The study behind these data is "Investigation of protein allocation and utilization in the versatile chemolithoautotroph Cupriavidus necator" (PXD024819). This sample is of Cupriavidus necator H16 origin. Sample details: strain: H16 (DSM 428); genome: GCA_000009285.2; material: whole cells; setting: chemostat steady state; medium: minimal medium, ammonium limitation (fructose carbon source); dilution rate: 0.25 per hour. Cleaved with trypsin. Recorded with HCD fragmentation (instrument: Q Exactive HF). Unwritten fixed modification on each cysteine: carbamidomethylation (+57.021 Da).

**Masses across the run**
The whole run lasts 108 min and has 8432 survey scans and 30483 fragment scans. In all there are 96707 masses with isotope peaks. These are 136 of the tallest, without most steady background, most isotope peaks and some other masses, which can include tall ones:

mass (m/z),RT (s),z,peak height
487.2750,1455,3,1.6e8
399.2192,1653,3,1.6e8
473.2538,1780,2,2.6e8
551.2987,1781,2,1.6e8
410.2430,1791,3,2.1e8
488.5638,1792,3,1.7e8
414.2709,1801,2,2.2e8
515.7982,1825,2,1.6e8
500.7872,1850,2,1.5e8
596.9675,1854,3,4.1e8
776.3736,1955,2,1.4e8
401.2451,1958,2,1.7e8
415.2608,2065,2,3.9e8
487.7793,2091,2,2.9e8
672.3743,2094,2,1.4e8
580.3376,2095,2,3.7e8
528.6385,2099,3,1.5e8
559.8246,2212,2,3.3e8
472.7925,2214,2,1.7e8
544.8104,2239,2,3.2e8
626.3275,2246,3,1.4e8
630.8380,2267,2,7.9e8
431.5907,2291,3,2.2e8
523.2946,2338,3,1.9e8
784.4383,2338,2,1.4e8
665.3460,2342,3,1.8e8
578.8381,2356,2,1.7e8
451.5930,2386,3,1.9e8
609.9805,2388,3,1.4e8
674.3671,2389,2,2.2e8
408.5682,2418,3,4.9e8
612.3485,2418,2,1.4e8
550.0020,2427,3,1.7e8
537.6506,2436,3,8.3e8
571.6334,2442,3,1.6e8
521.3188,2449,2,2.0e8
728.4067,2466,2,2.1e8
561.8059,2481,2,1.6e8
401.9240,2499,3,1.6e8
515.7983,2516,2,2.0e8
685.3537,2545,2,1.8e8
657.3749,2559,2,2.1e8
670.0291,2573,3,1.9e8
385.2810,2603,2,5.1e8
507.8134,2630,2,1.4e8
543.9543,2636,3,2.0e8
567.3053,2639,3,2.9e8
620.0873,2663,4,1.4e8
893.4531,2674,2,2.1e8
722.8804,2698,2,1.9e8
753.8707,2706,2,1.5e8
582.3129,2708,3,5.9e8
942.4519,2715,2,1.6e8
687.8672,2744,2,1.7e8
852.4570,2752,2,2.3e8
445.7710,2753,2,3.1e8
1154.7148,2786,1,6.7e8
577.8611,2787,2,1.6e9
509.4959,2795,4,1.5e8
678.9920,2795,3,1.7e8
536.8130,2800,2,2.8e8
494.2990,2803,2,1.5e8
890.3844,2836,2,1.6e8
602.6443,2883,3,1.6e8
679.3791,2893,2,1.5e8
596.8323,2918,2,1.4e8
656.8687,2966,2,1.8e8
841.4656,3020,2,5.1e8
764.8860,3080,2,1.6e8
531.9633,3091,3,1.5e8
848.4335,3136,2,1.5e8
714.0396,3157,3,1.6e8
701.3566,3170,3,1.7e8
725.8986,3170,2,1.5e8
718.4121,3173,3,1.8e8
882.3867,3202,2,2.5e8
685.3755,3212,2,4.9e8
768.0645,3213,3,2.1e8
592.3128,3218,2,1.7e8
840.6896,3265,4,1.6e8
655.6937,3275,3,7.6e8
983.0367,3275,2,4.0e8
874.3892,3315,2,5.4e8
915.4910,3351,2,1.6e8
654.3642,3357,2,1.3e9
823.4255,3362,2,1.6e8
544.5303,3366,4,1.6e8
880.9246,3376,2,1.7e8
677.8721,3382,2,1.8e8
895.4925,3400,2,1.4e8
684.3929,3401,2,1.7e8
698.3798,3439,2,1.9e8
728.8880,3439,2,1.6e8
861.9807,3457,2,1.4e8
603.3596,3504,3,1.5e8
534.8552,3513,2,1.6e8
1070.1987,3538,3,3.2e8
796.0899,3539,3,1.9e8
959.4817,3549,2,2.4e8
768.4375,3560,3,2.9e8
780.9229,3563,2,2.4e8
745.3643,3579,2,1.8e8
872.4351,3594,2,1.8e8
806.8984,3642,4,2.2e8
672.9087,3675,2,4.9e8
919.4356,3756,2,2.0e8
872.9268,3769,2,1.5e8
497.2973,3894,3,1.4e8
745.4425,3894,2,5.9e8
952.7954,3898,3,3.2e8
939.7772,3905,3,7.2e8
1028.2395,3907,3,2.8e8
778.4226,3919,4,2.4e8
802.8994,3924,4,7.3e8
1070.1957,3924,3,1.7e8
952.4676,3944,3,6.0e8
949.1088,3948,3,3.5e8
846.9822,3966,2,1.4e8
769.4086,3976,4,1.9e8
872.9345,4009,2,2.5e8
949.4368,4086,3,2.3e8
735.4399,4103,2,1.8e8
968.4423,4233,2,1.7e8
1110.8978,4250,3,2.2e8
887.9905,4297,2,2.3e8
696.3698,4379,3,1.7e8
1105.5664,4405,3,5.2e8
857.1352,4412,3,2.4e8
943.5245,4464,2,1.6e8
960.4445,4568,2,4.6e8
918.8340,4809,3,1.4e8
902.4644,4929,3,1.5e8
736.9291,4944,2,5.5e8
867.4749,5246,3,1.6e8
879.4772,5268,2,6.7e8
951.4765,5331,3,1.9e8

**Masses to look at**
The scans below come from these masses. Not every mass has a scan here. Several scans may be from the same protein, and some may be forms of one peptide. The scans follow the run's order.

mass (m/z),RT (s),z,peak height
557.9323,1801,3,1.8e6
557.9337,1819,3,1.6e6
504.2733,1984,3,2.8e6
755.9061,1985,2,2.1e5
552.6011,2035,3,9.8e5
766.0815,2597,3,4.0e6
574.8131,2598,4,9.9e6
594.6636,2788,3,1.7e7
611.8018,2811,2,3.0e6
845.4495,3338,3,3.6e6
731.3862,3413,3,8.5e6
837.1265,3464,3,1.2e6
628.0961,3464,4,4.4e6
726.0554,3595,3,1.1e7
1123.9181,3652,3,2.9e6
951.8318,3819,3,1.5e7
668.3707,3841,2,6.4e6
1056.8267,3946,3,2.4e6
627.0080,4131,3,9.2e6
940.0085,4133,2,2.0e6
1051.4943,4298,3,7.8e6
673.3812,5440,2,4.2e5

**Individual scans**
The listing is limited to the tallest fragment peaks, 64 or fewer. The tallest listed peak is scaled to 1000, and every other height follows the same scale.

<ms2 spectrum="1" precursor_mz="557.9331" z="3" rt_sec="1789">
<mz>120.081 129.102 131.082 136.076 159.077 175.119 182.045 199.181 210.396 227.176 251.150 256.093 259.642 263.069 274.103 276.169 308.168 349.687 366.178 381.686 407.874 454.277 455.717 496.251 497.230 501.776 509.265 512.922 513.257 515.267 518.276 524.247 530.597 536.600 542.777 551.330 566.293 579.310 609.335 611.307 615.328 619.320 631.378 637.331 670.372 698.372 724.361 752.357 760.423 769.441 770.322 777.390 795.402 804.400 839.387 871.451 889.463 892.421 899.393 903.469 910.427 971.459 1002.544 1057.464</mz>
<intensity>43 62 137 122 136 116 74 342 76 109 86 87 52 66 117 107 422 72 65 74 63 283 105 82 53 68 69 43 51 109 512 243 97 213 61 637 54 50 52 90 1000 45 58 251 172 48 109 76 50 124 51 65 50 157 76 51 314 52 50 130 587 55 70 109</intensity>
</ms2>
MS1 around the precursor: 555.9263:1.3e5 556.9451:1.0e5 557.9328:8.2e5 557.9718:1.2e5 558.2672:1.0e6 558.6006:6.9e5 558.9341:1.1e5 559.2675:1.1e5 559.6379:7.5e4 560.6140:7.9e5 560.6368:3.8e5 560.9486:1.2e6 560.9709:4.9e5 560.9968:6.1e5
Possible identities:
  ASDLHLSADM[Oxidation]PPM[Oxidation]VR | secure
Source protein: Type IV pilus twitching motility protein PilT (pilT, Q0K742)
Peak annotations: 131.082 is a2; 159.077 is b2; 175.119 is y1; 251.150 is internal-LH; 256.093 is b3-H2O; 259.642 is y4^2; 263.069 is internal-DM[Oxidation]; 274.103 is b3; 276.169 is y5-CH4SO^2; 308.168 is y5^2; 349.687 is y6-CH4SO^2; 366.178 is internal-DLH; 381.686 is y6^2; 454.277 is y4-CH4SO; 455.717 is b9^2; 496.251 is a5; 518.276 is y4; 524.247 is b5; 536.600 is precursor-CH4SO^3; 551.330 is y5-CH4SO; 609.335 is a6; 615.328 is y5; 619.320 is b6-H2O; 637.331 is b6; 724.361 is b7; 777.390 is b8-H2O; 795.402 is b8; 892.421 is b9-H2O; 910.427 is b9; 971.459 is y9-CH4SO; 1057.464 is b10

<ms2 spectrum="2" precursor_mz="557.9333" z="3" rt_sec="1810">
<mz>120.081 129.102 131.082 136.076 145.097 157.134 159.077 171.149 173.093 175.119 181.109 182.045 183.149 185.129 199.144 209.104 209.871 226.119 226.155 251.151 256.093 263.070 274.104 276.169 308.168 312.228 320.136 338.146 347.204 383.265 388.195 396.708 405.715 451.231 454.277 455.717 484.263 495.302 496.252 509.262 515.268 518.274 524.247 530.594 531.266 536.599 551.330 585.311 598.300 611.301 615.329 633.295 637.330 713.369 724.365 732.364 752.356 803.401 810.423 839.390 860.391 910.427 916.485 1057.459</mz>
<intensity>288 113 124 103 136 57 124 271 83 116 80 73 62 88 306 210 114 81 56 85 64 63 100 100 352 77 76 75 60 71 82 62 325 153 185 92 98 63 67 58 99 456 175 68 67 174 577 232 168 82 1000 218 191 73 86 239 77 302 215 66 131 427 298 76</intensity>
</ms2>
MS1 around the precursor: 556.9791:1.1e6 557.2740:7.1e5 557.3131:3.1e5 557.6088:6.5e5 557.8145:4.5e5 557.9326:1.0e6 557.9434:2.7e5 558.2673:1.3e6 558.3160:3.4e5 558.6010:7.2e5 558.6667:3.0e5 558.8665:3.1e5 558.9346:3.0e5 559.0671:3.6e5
Same precursor as scan 1 and at about the same time. Recurring here: that scan's b7, b9, b9^2, b10, y1, y4, y5 and y5^2.
Possible identities:
  ASDLHLSADM[Oxidation]PPM[Oxidation]VR | secure
Source protein: Type IV pilus twitching motility protein PilT (pilT, Q0K742)
Peak annotations: 131.082 is a2; 159.077 is b2; 175.119 is y1; 256.093 is b3-H2O; 274.104 is b3; 276.169 is y5-CH4SO^2; 308.168 is y5^2; 454.277 is y4-CH4SO; 455.717 is b9^2; 496.252 is a5; 518.274 is y4; 524.247 is b5; 536.599 is precursor-CH4SO^3; 551.330 is y5-CH4SO; 598.300 is y5-NH3; 615.329 is y5; 637.330 is b6; 724.365 is b7; 910.427 is b9; 1057.459 is b10

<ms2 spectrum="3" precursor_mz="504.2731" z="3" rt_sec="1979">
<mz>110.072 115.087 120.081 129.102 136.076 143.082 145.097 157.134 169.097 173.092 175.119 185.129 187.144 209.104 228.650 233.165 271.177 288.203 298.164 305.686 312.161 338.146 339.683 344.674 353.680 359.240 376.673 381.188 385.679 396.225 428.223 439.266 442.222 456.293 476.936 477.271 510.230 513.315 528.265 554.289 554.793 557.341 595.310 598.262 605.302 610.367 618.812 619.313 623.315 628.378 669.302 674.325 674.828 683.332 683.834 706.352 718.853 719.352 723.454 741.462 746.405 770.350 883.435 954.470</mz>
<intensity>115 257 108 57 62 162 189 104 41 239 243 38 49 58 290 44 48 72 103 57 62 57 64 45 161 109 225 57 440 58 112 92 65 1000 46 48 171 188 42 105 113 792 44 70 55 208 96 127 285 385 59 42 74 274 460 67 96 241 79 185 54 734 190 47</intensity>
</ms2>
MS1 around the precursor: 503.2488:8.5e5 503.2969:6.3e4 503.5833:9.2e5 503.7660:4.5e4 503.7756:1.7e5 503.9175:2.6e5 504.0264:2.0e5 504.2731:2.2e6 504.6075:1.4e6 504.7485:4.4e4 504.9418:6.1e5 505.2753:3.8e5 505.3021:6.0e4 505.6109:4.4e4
Possible identities:
  TAAHEIM[Oxidation]IATPAIR | secure
Source protein: Type IV pilus twitching motility protein PilT (pilT, Q0K742)
Peak annotations: 110.072 is imm H; 115.087 is internal-AA-CO; 143.082 is internal-AA; 145.097 is a2; 157.134 is internal-IA-CO; 169.097 is internal-PA; 173.092 is b2; 175.119 is y1; 185.129 is internal-IA; 209.104 is internal-AH; 228.650 is y4^2; 271.177 is y2-NH3; 288.203 is y2; 305.686 is y6-H2O^2; 312.161 is b6^2; 338.146 is internal-AHE; 359.240 is y3; 376.673 is b7-H2O^2; 381.188 is b4; 385.679 is b7^2; 439.266 is y4-NH3; 442.222 is b8^2; 456.293 is y4; 510.230 is b5; 528.265 is b10^2; 557.341 is y5; 605.302 is b6-H2O; 610.367 is y6-H2O; 623.315 is b6; 628.378 is y6; 706.352 is b7-CH4SO; 723.454 is y7-H2O; 741.462 is y7; 770.350 is b7; 883.435 is b8; 954.470 is b9

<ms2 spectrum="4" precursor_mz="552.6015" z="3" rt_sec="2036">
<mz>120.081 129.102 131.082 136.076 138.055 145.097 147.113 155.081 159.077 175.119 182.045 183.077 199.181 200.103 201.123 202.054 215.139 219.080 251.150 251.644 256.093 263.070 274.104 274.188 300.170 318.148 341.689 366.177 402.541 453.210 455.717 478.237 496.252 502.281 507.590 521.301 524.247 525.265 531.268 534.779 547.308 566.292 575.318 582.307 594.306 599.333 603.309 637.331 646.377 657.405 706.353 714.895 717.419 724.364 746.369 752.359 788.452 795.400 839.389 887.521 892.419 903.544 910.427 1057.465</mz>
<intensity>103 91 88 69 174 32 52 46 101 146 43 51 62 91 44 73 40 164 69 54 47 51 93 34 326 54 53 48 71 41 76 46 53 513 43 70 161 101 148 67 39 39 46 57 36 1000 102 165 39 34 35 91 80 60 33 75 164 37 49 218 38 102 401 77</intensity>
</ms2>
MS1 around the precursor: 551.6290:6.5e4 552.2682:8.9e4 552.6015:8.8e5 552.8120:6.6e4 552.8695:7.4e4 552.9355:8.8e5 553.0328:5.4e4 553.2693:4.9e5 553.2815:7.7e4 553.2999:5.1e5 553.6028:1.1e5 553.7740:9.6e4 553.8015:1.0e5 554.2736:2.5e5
Against scan 1, this peptide measures about 15.99 Da lighter. Recurring here: that scan's b5, b6, b7, b8, b9, b9^2, b10 and y1. Shifted by that mass, divided by the ion's charge: that scan's y4 to 502.281, y4^2 to 251.644, y5 to 599.333, y5^2 to 300.170.
Possible identities:
  ASDLHLSADM[Oxidation]PPMVR | secure
Source protein: Type IV pilus twitching motility protein PilT (pilT, Q0K742)
Peak annotations: 131.082 is a2; 159.077 is b2; 175.119 is y1; 201.123 is internal-LS; 251.150 is internal-LH; 251.644 is y4^2; 256.093 is b3-H2O; 263.070 is internal-DM[Oxidation]; 274.104 is b3; 274.188 is y2; 300.170 is y5^2; 366.177 is internal-DLH; 453.210 is internal-SDLH; 455.717 is b9^2; 496.252 is a5; 502.281 is y4; 524.247 is b5; 531.268 is precursor-CH4SO^3; 582.307 is y5-NH3; 599.333 is y5; 637.331 is b6; 706.353 is b7-H2O; 724.364 is b7; 746.369 is y6; 795.400 is b8; 892.419 is b9-H2O; 910.427 is b9; 1057.465 is b10
Probably mixed in: AM[Oxidation]VAAVLEASK/2 at m/z 553.30, with 147.113 is y1; 219.080 is b2; 318.148 is b3; 547.308 is y5; 646.377 is y6; 717.419 is y7; 788.452 is y8; 887.521 is y9

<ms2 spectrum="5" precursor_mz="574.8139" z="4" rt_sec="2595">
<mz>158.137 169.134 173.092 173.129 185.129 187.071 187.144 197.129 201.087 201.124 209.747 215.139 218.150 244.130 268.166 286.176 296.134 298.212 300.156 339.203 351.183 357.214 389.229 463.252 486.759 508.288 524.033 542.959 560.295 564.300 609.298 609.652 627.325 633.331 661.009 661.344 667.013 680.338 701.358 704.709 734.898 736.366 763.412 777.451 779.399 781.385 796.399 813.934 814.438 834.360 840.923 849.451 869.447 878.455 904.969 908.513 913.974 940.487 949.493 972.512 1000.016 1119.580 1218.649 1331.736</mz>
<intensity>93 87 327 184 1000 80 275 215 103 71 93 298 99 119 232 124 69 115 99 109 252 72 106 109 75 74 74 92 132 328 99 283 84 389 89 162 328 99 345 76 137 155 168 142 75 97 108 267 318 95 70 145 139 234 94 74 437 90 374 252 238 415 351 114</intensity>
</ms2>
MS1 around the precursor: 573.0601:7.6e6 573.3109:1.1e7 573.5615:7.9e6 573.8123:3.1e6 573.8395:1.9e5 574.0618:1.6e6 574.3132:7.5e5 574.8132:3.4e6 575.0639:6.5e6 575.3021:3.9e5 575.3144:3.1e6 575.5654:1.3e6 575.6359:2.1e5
Possible identities:
  LALTAAETGHLVFGTLHTSSAAK | secure
Source protein: Type IV pilus twitching motility protein PilT (pilT, Q0K742)
Peak annotations: 173.092 is internal-TA; 185.129 is b2; 187.144 is internal-LT-CO; 197.129 is internal-LT-H2O; 201.087 is internal-AE; 201.124 is y2-NH3; 215.139 is internal-LT; 218.150 is y2; 244.130 is internal-TAA; 268.166 is internal-ALT-H2O; 286.176 is internal-ALT; 296.134 is internal-TGH; 298.212 is b3; 351.183 is y7^2; 357.214 is internal-ALTA; 463.252 is y5; 486.759 is y10^2; 542.959 is y16^3; 560.295 is y11^2; 564.300 is y6; 609.652 is y18^3; 633.331 is y19^3; 667.013 is y20^3; 701.358 is y7; 704.709 is y21^3; 734.898 is y14^2; 763.412 is y15^2; 813.934 is y16^2; 814.438 is y8; 869.447 is y17-H2O^2; 878.455 is y17^2; 904.969 is y18-H2O^2; 913.974 is y18^2; 940.487 is y19-H2O^2; 949.493 is y19^2; 972.512 is y10; 1000.016 is y20^2; 1119.580 is y11; 1218.649 is y12; 1331.736 is y13

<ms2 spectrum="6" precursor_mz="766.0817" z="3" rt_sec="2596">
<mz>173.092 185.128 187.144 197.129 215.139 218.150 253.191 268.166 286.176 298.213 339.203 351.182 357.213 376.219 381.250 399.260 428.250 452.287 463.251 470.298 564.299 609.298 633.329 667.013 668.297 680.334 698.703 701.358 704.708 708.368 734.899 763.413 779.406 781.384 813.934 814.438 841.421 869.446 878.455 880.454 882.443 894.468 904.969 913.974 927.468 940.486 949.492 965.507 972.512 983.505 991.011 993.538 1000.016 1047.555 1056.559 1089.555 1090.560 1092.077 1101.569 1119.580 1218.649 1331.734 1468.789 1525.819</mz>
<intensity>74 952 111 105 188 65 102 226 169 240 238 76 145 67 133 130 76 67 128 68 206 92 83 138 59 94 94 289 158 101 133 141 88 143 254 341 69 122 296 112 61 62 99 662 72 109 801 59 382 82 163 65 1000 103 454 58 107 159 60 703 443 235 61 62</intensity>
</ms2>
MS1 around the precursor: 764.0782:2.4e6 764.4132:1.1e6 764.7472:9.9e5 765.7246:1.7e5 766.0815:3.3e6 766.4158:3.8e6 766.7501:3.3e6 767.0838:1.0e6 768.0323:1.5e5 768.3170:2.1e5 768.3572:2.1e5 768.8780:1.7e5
The same neutral mass as scan 5, in a different charge state and at about the same time. Shared peaks include scan 5's y15^2, y16^2, y17^2, y18^2, y19^2, y20^2, y20^3 and y21^3.
Possible identities:
  LALTAAETGHLVFGTLHTSSAAK | secure
Source protein: Type IV pilus twitching motility protein PilT (pilT, Q0K742)
Peak annotations: 173.092 is internal-TA; 185.128 is b2; 187.144 is internal-LT-CO; 197.129 is internal-LT-H2O; 215.139 is internal-LT; 218.150 is y2; 268.166 is internal-ALT-H2O; 286.176 is internal-ALT; 298.213 is b3; 351.182 is y7^2; 357.213 is internal-ALTA; 376.219 is y4; 381.250 is b4-H2O; 399.260 is b4; 452.287 is b5-H2O; 463.251 is y5; 470.298 is b5; 564.299 is y6; 667.013 is y20^3; 701.358 is y7; 704.708 is y21^3; 734.899 is y14^2; 763.413 is y15^2; 813.934 is y16^2; 814.438 is y8; 869.446 is y17-H2O^2; 878.455 is y17^2; 904.969 is y18-H2O^2; 913.974 is y18^2; 940.486 is y19-H2O^2; 949.492 is y19^2; 965.507 is b10; 972.512 is y10; 991.011 is y20-H2O^2; 1000.016 is y20^2; 1047.555 is y21-H2O^2; 1056.559 is y21^2; 1092.077 is y22^2; 1101.569 is y11-H2O; 1119.580 is y11; 1218.649 is y12; 1331.734 is y13; 1468.789 is y14; 1525.819 is y15

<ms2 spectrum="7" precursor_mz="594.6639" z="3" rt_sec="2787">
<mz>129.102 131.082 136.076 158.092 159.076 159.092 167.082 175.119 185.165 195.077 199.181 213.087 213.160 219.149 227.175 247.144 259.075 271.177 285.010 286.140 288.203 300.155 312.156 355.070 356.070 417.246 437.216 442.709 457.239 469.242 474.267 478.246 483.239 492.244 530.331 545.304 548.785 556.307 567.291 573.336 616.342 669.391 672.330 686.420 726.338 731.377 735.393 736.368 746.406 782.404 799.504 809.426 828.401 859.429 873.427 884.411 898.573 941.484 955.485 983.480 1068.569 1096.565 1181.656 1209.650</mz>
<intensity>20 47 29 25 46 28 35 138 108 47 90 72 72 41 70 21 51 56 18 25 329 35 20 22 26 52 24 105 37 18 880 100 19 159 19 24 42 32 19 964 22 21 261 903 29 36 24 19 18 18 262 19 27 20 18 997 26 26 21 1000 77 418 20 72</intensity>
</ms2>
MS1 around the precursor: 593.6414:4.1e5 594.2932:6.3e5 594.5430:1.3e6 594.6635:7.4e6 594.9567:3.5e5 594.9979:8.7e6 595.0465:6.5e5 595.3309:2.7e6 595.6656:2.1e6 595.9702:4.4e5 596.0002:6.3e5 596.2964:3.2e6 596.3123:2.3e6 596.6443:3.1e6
Possible identities:
  SALREDPDVILVGELR | secure
Source protein: Type IV pilus twitching motility protein PilT (pilT, Q0K742)
Peak annotations: 131.082 is a2; 158.092 is y1-NH3; 159.076 is b2; 175.119 is y1; 185.165 is internal-VI-CO; 199.181 is internal-IL-CO; 213.087 is internal-DP; 213.160 is internal-VI; 227.175 is internal-IL; 271.177 is y2-NH3; 286.140 is internal-VGE; 288.203 is y2; 300.155 is internal-GEL; 312.156 is internal-PDV; 417.246 is y3; 442.709 is b8^2; 457.239 is y4-NH3; 474.267 is y4; 483.239 is b9-H2O^2; 492.244 is b9^2; 548.785 is b10^2; 556.307 is y5-NH3; 573.336 is y5; 669.391 is y6-NH3; 672.330 is b6; 686.420 is y6; 799.504 is y7; 884.411 is b8; 898.573 is y8; 955.485 is a9; 983.480 is b9; 1068.569 is a10; 1096.565 is b10; 1181.656 is a11; 1209.650 is b11

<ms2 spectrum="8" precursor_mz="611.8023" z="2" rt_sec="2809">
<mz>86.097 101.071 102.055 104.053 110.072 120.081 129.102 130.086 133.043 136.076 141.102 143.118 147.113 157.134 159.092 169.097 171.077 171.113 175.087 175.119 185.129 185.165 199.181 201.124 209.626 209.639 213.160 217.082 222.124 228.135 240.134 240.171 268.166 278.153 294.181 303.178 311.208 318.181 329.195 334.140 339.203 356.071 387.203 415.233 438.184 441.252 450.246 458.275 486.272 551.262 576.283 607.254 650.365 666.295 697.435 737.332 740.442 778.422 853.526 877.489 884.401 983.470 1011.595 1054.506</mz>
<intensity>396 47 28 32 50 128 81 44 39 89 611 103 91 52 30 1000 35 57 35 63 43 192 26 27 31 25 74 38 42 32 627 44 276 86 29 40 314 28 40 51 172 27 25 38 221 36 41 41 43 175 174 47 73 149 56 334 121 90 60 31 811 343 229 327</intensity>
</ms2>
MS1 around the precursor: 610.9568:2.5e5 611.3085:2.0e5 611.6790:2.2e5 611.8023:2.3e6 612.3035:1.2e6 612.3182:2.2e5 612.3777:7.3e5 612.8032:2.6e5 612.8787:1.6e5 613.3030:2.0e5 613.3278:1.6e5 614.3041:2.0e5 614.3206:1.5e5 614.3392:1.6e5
Possible identities:
  APAVFADLCMK | secure
Source protein: Type IV pilus twitching motility protein PilT (pilT, Q0K742)
Peak annotations: 86.097 is imm L/I; 104.053 is imm M; 120.081 is imm F; 129.102 is y1-H2O; 130.086 is y1-NH3; 133.043 is imm C(cam); 141.102 is a2; 143.118 is internal-AV-CO; 147.113 is y1; 169.097 is b2; 171.113 is internal-AV; 222.124 is b3-H2O; 240.134 is b3; 268.166 is internal-PAV; 278.153 is y2; 311.208 is a4; 318.181 is internal-AVF; 334.140 is internal-FAD; 339.203 is b4; 415.233 is internal-PAVF; 438.184 is y3; 458.275 is a5; 486.272 is b5; 576.283 is y10^2; 666.295 is y5; 737.332 is y6; 884.401 is y7; 983.470 is y8; 1054.506 is y9

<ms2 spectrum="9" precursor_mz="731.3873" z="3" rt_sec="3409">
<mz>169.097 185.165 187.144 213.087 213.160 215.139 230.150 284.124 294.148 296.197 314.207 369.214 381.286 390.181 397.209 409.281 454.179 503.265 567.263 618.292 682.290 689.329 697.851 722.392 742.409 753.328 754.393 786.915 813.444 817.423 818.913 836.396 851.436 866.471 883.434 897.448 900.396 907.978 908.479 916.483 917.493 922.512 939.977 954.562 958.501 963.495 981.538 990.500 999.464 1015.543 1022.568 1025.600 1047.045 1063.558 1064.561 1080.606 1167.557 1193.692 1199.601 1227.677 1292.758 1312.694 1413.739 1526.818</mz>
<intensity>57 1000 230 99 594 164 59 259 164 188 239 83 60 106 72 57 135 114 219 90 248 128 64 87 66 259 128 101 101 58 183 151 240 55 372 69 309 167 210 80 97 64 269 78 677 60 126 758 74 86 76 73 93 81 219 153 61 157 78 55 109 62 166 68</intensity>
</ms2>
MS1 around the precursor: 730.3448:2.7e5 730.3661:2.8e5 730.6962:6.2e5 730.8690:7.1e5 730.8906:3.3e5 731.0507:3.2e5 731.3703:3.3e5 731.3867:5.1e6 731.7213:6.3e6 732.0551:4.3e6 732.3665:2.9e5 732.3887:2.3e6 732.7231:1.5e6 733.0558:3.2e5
Possible identities:
  VLTLEELRAPAVFADLCM[Oxidation]K | secure
Source protein: Type IV pilus twitching motility protein PilT (pilT, Q0K742)
Peak annotations: 169.097 is internal-AP; 185.165 is a2; 187.144 is internal-LT-CO; 213.160 is b2; 215.139 is internal-LT; 230.150 is y2-CH4SO; 294.148 is y2; 296.197 is b3-H2O; 314.207 is b3; 390.181 is y3-CH4SO; 409.281 is b4-H2O; 454.179 is y3; 503.265 is y4-CH4SO; 567.263 is y4; 618.292 is y5-CH4SO; 682.290 is y5; 689.329 is y6-CH4SO; 697.851 is y12^2; 722.392 is y13-CH4SO^2; 753.328 is y6; 754.393 is y13^2; 786.915 is y14-CH4SO^2; 813.444 is b15^2; 818.913 is y14^2; 836.396 is y7-CH4SO; 851.436 is y15-CH4SO^2; 883.434 is y15^2; 900.396 is y7; 907.978 is y16-CH4SO^2; 908.479 is y16-CH4SO^2 M+1; 939.977 is y16^2; 954.562 is b8; 958.501 is y17-CH4SO^2; 990.500 is y17^2; 999.464 is y8; 1025.600 is b9; 1047.045 is y18^2; 1167.557 is y10; 1193.692 is b11; 1292.758 is b12

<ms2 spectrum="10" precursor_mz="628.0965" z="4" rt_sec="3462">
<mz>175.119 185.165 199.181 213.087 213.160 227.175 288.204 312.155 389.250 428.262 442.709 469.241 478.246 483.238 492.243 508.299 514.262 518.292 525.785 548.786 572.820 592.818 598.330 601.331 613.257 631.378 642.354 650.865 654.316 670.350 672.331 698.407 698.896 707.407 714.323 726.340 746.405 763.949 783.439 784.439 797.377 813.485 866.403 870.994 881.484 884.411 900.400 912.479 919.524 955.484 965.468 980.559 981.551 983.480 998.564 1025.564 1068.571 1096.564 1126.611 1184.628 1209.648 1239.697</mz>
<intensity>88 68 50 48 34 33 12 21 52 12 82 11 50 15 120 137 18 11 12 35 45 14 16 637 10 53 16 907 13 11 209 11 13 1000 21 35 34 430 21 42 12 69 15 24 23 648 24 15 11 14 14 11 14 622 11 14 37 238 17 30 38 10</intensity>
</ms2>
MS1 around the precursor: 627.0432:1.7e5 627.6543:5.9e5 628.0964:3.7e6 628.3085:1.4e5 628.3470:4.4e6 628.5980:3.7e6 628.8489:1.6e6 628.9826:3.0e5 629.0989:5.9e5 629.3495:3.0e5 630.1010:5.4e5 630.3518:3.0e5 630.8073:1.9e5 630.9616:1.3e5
Relative to scan 7, this peptide measures about 727.39 Da heavier. Shared peaks include that scan's b8^2, b9, b9^2, b10, b10^2, b11, y1 and y2.
Possible identities:
  SALREDPDVILVGELRDLETIR | secure
Source protein: Type IV pilus twitching motility protein PilT (pilT, Q0K742)
Peak annotations: 175.119 is y1; 185.165 is internal-VI-CO; 199.181 is internal-IL-CO; 213.087 is internal-DP; 213.160 is internal-VI; 227.175 is internal-IL; 288.204 is y2; 312.155 is internal-PDV; 389.250 is y3; 428.262 is b4; 442.709 is b8^2; 483.238 is b9-H2O^2; 492.243 is b9^2; 508.299 is y8^2; 514.262 is internal-LRED; 518.292 is y4; 548.786 is b10^2; 572.820 is y9^2; 592.818 is y10-NH3^2; 601.331 is y10^2; 631.378 is y5; 642.354 is y11-NH3^2; 650.865 is y11^2; 654.316 is b6-H2O; 672.331 is b6; 698.407 is y12-H2O^2; 698.896 is y12-NH3^2; 707.407 is y12^2; 746.405 is y6; 763.949 is y13^2; 784.439 is y20^3; 813.485 is y14^2; 866.403 is b8-H2O; 870.994 is y15^2; 884.411 is b8; 919.524 is y16^2; 955.484 is a9; 965.468 is b9-H2O; 983.480 is b9; 998.564 is y8-NH3; 1068.571 is a10; 1096.564 is b10; 1184.628 is y10-NH3; 1209.648 is b11

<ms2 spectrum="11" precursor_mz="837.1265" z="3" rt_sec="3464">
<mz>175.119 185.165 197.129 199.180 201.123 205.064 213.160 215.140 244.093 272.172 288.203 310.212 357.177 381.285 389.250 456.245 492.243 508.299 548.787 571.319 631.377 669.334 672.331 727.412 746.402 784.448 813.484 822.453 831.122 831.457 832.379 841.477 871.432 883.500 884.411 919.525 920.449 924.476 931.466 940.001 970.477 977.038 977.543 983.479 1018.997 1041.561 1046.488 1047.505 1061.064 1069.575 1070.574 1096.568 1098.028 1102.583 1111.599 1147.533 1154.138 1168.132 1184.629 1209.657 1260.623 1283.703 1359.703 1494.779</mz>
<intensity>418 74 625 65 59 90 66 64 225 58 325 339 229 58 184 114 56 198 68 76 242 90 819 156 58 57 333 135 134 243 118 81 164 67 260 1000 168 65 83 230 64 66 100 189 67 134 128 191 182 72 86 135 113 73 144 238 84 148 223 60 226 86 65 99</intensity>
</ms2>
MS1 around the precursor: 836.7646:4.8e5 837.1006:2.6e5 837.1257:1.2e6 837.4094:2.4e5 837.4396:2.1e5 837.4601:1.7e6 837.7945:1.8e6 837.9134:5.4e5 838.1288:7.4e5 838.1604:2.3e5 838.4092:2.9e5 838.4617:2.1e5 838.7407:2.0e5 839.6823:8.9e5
The same neutral mass as scan 10, in a different charge state and at about the same time. The peaks in common include that scan's y1, y2, y3, y5, y6, y8^2, y14^2 and y16^2.
Possible identities:
  SALREDPDVILVGELRDLETIR | secure
Source protein: Type IV pilus twitching motility protein PilT (pilT, Q0K742)
Peak annotations: 175.119 is y1; 185.165 is internal-VI-CO; 197.129 is internal-TI-H2O; 213.160 is internal-VI; 215.140 is internal-TI; 288.203 is y2; 389.250 is y3; 492.243 is b9^2; 508.299 is y8^2; 548.787 is b10^2; 631.377 is y5; 672.331 is b6; 746.402 is y6; 813.484 is y14^2; 831.122 is precursor-H2O^3; 831.457 is precursor-NH3^3; 884.411 is b8; 919.525 is y16^2; 940.001 is b17^2; 977.038 is y17^2; 977.543 is y17^2 M+1; 983.479 is b9; 1041.561 is y18^2; 1061.064 is b19^2; 1096.568 is b10; 1102.583 is b20-H2O^2; 1168.132 is b21^2; 1184.629 is y10-NH3; 1209.657 is b11; 1283.703 is y11-NH3; 1494.779 is b14

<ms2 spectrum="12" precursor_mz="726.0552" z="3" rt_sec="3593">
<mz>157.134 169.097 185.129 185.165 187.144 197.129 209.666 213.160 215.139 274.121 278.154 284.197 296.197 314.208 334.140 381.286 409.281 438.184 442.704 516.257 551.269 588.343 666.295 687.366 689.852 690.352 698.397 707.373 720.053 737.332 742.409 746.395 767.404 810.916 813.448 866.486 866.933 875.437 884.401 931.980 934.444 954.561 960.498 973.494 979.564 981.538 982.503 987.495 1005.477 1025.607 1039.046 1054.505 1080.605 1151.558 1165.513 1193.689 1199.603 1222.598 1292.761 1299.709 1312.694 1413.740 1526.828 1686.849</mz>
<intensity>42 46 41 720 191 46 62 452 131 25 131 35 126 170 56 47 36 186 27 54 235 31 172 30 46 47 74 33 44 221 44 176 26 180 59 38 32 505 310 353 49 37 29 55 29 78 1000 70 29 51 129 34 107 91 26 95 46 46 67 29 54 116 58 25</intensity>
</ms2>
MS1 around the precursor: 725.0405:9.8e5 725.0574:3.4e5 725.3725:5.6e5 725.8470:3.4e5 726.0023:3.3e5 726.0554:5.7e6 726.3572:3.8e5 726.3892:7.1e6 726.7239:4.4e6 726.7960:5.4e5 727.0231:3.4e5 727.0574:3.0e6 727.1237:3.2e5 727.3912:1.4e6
Against scan 9, the neutral mass is about 16.00 Da lighter. Shared peaks include scan 9's b2, b3, b8, b9, b11, b12 and b15^2. Moved by the same mass: scan 9's y2 to 278.154, y3 to 438.184, y4 to 551.269, y5 to 666.295, y6 to 737.332.
Possible identities:
  VLTLEELRAPAVFADLCMK | secure
Source protein: Type IV pilus twitching motility protein PilT (pilT, Q0K742)
Peak annotations: 169.097 is internal-AP; 185.165 is a2; 187.144 is internal-LT-CO; 197.129 is internal-LT-H2O; 213.160 is b2; 215.139 is internal-LT; 274.121 is internal-LC; 278.154 is y2; 296.197 is b3-H2O; 314.208 is b3; 334.140 is internal-FAD; 409.281 is b4-H2O; 438.184 is y3; 442.704 is y7^2; 551.269 is y4; 588.343 is b11-H2O^2; 666.295 is y5; 689.852 is y12^2; 690.352 is y12^2 M+1; 720.053 is precursor-H2O^3; 737.332 is y6; 746.395 is y13^2; 810.916 is y14^2; 813.448 is b15^2; 875.437 is y15^2; 884.401 is y7; 931.980 is y16^2; 954.561 is b8; 973.494 is y17-H2O^2; 982.503 is y17^2; 1025.607 is b9; 1039.046 is y18^2; 1054.505 is y9; 1151.558 is y10; 1193.689 is b11; 1222.598 is y11; 1292.761 is b12

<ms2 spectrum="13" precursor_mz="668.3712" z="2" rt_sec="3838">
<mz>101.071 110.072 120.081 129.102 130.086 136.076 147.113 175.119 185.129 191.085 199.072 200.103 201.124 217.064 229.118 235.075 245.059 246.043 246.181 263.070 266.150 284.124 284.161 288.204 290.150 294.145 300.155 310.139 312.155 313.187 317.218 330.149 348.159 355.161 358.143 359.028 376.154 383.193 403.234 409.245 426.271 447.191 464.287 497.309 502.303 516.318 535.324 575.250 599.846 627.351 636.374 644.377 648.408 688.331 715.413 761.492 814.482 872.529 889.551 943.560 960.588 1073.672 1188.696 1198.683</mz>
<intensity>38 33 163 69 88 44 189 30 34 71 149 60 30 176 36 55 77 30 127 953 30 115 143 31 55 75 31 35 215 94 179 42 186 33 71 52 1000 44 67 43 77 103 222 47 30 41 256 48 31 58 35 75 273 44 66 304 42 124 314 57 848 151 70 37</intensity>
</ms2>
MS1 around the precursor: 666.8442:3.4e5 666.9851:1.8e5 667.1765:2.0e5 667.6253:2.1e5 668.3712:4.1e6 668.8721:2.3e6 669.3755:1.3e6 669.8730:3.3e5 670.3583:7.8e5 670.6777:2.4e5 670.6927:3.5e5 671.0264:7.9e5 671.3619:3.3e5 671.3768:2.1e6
Possible identities:
  M[Oxidation]DIAQLLAFAVK | secure
Source protein: Type IV pilus twitching motility protein PilT (pilT, Q0K742)
Peak annotations: 101.071 is imm Q; 120.081 is imm F; 129.102 is y1-H2O; 130.086 is y1-NH3; 147.113 is y1; 185.129 is internal-IA; 199.072 is b2-CH4SO; 200.103 is internal-AQ; 201.124 is internal-DI-CO; 229.118 is internal-DI; 235.075 is a2; 245.059 is b2-H2O; 246.181 is y2; 263.070 is b2; 290.150 is internal-AFA; 300.155 is internal-DIA; 312.155 is b3-CH4SO; 313.187 is internal-IAQ; 317.218 is y3; 348.159 is a3; 358.143 is b3-H2O; 376.154 is b3; 383.193 is b4-CH4SO; 403.234 is internal-LAFA; 426.271 is internal-IAQL; 447.191 is b4; 464.287 is y4; 535.324 is y5; 575.250 is b5; 636.374 is precursor-CH4SO^2; 648.408 is y6; 688.331 is b6; 761.492 is y7; 872.529 is y8-NH3; 889.551 is y8; 943.560 is y9-NH3; 960.588 is y9; 1073.672 is y10; 1188.696 is y11

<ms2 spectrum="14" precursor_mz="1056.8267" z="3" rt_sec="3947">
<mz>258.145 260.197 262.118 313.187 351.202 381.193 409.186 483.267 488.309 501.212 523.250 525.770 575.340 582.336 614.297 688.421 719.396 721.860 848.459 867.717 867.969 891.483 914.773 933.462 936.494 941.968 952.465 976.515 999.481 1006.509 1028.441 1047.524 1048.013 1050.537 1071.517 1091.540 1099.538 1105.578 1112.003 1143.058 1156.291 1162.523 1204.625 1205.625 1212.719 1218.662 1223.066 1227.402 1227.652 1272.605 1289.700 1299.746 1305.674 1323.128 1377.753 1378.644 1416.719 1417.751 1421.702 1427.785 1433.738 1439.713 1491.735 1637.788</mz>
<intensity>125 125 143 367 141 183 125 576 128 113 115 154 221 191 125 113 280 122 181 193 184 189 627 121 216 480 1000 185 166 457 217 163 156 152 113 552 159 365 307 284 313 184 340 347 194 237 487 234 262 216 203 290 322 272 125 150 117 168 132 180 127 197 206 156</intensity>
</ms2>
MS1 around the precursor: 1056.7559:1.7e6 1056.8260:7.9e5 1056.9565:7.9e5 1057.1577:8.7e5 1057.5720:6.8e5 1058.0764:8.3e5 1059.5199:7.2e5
Possible identities:
  IAQMYSMMQTSSGLGM[Oxidation]QTLDQCLSDLIK as its M+2 isotope | favoured
  IAQMYSMM[Oxidation]QTSSGLGMQTLDQCLSDLIK as its M+2 isotope | outside chance
  IAQMYSM[Oxidation]MQTSSGLGMQTLDQCLSDLIK as its M+2 isotope | outside chance
Source protein: Type IV pilus twitching motility protein PilT (pilT, Q0K742)
Peak annotations, taking the likeliest candidate: 260.197 is y2; 313.187 is b3; 488.309 is y4; 575.340 is y5; 688.421 is y6; 848.459 is y7; 976.515 is y8; 1091.540 is y9; 1204.625 is y10; 1205.625 is y10 M+1; 1305.674 is y11; 1433.738 is y12; 1637.788 is y14

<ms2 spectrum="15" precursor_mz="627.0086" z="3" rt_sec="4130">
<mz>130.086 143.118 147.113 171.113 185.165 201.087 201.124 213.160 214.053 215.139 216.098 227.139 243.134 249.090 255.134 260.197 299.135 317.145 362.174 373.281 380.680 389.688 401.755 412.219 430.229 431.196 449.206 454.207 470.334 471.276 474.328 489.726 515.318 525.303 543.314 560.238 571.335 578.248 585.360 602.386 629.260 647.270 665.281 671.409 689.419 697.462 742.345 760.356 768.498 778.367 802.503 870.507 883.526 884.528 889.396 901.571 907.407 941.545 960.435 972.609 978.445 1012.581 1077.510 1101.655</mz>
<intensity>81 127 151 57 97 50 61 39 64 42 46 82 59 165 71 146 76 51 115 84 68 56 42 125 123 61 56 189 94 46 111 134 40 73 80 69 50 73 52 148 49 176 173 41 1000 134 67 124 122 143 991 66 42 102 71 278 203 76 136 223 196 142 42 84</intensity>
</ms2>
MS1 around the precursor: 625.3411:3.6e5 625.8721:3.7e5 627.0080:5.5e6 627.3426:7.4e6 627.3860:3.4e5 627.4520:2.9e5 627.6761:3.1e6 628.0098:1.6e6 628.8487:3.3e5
Possible identities:
  TM[Oxidation]LSESLEAVISQTLLK | secure
Source protein: Type IV pilus twitching motility protein PilT (pilT, Q0K742)
Peak annotations: 130.086 is y1-NH3; 143.118 is internal-AV-CO; 147.113 is y1; 171.113 is internal-AV; 185.165 is internal-VI-CO; 201.087 is internal-EA; 201.124 is internal-LS; 213.160 is internal-VI; 215.139 is internal-TL; 216.098 is internal-SQ; 243.134 is internal-LE; 249.090 is b2; 260.197 is y2; 299.135 is internal-SQT-H2O; 317.145 is internal-SQT; 362.174 is b3; 373.281 is y3; 401.755 is y7^2; 430.229 is internal-ISQT; 431.196 is b4-H2O; 449.206 is b4; 474.328 is y4; 560.238 is b5-H2O; 578.248 is b5; 585.360 is y5-NH3; 602.386 is y5; 647.270 is b6-H2O; 665.281 is b6; 671.409 is y6-H2O; 689.419 is y6; 760.356 is b7-H2O; 778.367 is b7; 802.503 is y7; 889.396 is b8-H2O; 901.571 is y8; 907.407 is b8; 960.435 is b9-H2O; 972.609 is y9; 978.445 is b9; 1077.510 is b10; 1101.655 is y10

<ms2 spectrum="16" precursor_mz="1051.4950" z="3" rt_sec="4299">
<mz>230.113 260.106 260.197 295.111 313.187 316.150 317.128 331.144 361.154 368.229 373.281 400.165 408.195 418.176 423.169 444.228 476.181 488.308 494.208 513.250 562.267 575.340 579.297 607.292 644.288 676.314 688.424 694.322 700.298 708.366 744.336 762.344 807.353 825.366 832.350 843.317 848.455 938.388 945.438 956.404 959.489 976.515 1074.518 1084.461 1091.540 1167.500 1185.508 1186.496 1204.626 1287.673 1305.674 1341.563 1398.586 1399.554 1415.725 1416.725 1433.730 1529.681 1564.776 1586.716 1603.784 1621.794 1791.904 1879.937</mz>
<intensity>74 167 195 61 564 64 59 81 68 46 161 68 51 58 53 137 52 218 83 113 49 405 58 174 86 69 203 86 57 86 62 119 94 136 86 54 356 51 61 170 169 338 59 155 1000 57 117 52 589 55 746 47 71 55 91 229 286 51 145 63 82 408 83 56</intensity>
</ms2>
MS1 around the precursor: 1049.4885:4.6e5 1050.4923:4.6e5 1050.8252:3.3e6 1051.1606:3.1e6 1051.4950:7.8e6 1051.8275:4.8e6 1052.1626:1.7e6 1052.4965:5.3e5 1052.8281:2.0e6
Possible identities:
  IAQMYSMMQTSSGLGMQTLDQCLSDLIK as its M+2 isotope | secure
Source protein: Type IV pilus twitching motility protein PilT (pilT, Q0K742)
Peak annotations: 230.113 is internal-QT; 260.106 is internal-QM; 260.197 is y2; 295.111 is internal-MY; 313.187 is b3; 316.150 is internal-LSD; 317.128 is internal-GMQ; 331.144 is internal-AQM; 361.154 is internal-MQT; 373.281 is y3; 418.176 is internal-GMQT; 423.169 is internal-QMY; 444.228 is b4; 476.181 is internal-CLSD; 488.308 is y4; 494.208 is internal-AQMY; 575.340 is y5; 579.297 is a5; 607.292 is b5; 676.314 is b6-H2O; 688.424 is y6; 694.322 is b6; 708.366 is y12-H2O^2; 807.353 is b7-H2O; 825.366 is b7; 848.455 is y7; 938.388 is b8-H2O; 956.404 is b8; 959.489 is y8-NH3; 976.515 is y8; 1074.518 is y9-NH3; 1084.461 is b9; 1091.540 is y9; 1167.500 is b10-H2O; 1185.508 is b10; 1204.626 is y10; 1287.673 is y11-H2O; 1305.674 is y11; 1341.563 is b12-H2O; 1398.586 is b13-H2O; 1415.725 is y12-H2O; 1416.725 is y12-H2O M+1; 1433.730 is y12; 1529.681 is b14; 1564.776 is y13; 1586.716 is b15; 1603.784 is y14-H2O; 1621.794 is y14; 1791.904 is y16

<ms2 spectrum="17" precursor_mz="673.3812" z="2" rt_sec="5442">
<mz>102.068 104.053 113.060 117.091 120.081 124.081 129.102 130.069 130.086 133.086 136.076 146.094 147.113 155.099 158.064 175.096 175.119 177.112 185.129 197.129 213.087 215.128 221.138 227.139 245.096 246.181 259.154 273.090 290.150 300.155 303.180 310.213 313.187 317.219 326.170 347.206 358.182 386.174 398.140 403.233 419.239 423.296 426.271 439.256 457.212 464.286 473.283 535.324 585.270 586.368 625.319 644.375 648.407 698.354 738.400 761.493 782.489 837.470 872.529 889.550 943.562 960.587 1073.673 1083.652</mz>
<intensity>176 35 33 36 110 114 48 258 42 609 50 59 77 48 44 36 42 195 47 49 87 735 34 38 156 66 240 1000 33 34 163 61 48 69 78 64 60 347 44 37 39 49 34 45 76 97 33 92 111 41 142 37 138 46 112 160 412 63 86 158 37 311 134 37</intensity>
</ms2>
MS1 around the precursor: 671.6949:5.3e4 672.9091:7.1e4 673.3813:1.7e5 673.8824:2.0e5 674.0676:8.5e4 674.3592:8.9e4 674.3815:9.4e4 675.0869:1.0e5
Relative to scan 13, this peptide measures about 10.02 Da heavier. Shared peaks include that scan's y3, y4, y5, y6, y7, y8, y9 and y10. Shifted by that mass: that scan's b2 to 273.090, b3 to 386.174, b4 to 457.212, b5 to 585.270, b6 to 698.354.
Possible identities:
  [Delta:H(2)C(2)]-MDIAQLLAFAVK | probable
Source protein: Type IV pilus twitching motility protein PilT (pilT, Q0K742)
Peak annotations: 104.053 is imm M; 120.081 is imm F; 129.102 is y1-H2O; 130.069 is a1; 130.086 is y1-NH3; 147.113 is y1; 158.064 is b1; 185.129 is internal-IA; 245.096 is a2; 246.181 is y2; 273.090 is b2; 290.150 is internal-AFA; 300.155 is internal-DIA; 313.187 is internal-IAQ; 317.219 is y3; 358.182 is a3; 386.174 is b3; 403.233 is internal-LAFA; 426.271 is internal-IAQL; 457.212 is b4; 464.286 is y4; 535.324 is y5; 585.270 is b5; 648.407 is y6; 698.354 is b6; 761.493 is y7; 872.529 is y8-NH3; 889.550 is y8; 943.562 is y9-NH3; 960.587 is y9; 1073.673 is y10

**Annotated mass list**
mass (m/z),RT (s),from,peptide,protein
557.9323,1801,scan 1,ASDLHLSADM[Oxidation]PPM[Oxidation]VR,pilT
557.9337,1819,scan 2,ASDLHLSADM[Oxidation]PPM[Oxidation]VR,pilT
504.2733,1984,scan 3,TAAHEIM[Oxidation]IATPAIR,pilT
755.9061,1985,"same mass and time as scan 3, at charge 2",TAAHEIM[Oxidation]IATPAIR,pilT
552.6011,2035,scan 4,ASDLHLSADM[Oxidation]PPMVR,pilT
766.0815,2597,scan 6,LALTAAETGHLVFGTLHTSSAAK,pilT
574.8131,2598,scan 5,LALTAAETGHLVFGTLHTSSAAK,pilT
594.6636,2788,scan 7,SALREDPDVILVGELR,pilT
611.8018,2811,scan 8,APAVFADLCMK,pilT
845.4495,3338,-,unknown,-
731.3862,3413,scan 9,VLTLEELRAPAVFADLCM[Oxidation]K,pilT
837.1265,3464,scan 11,SALREDPDVILVGELRDLETIR,pilT
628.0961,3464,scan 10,SALREDPDVILVGELRDLETIR,pilT
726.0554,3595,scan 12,VLTLEELRAPAVFADLCMK,pilT
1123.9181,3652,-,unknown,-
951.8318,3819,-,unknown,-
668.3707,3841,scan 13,M[Oxidation]DIAQLLAFAVK,pilT
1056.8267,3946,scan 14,IAQMYSMMQTSSGLGM[Oxidation]QTLDQCLSDLIK as its M+2 isotope (site uncertain),pilT
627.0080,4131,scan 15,TM[Oxidation]LSESLEAVISQTLLK,pilT
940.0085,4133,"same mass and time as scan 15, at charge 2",TM[Oxidation]LSESLEAVISQTLLK,pilT
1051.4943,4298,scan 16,IAQMYSMMQTSSGLGMQTLDQCLSDLIK as its M+2 isotope,pilT
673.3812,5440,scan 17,[Delta:H(2)C(2)]-MDIAQLLAFAVK,pilT

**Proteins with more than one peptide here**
- Scans 1, 2, 3, 4, 5, 6, 7, 8, 9, 10, 11, 12, 13, 14, 15, 16 and 17: 10 peptides of Type IV pilus twitching motility protein PilT (pilT, Q0K742). These scans cover residues 1-12, 15-29, 103-121, 191-235, 254-270, 278-291 and 299-326 of its 347 residues.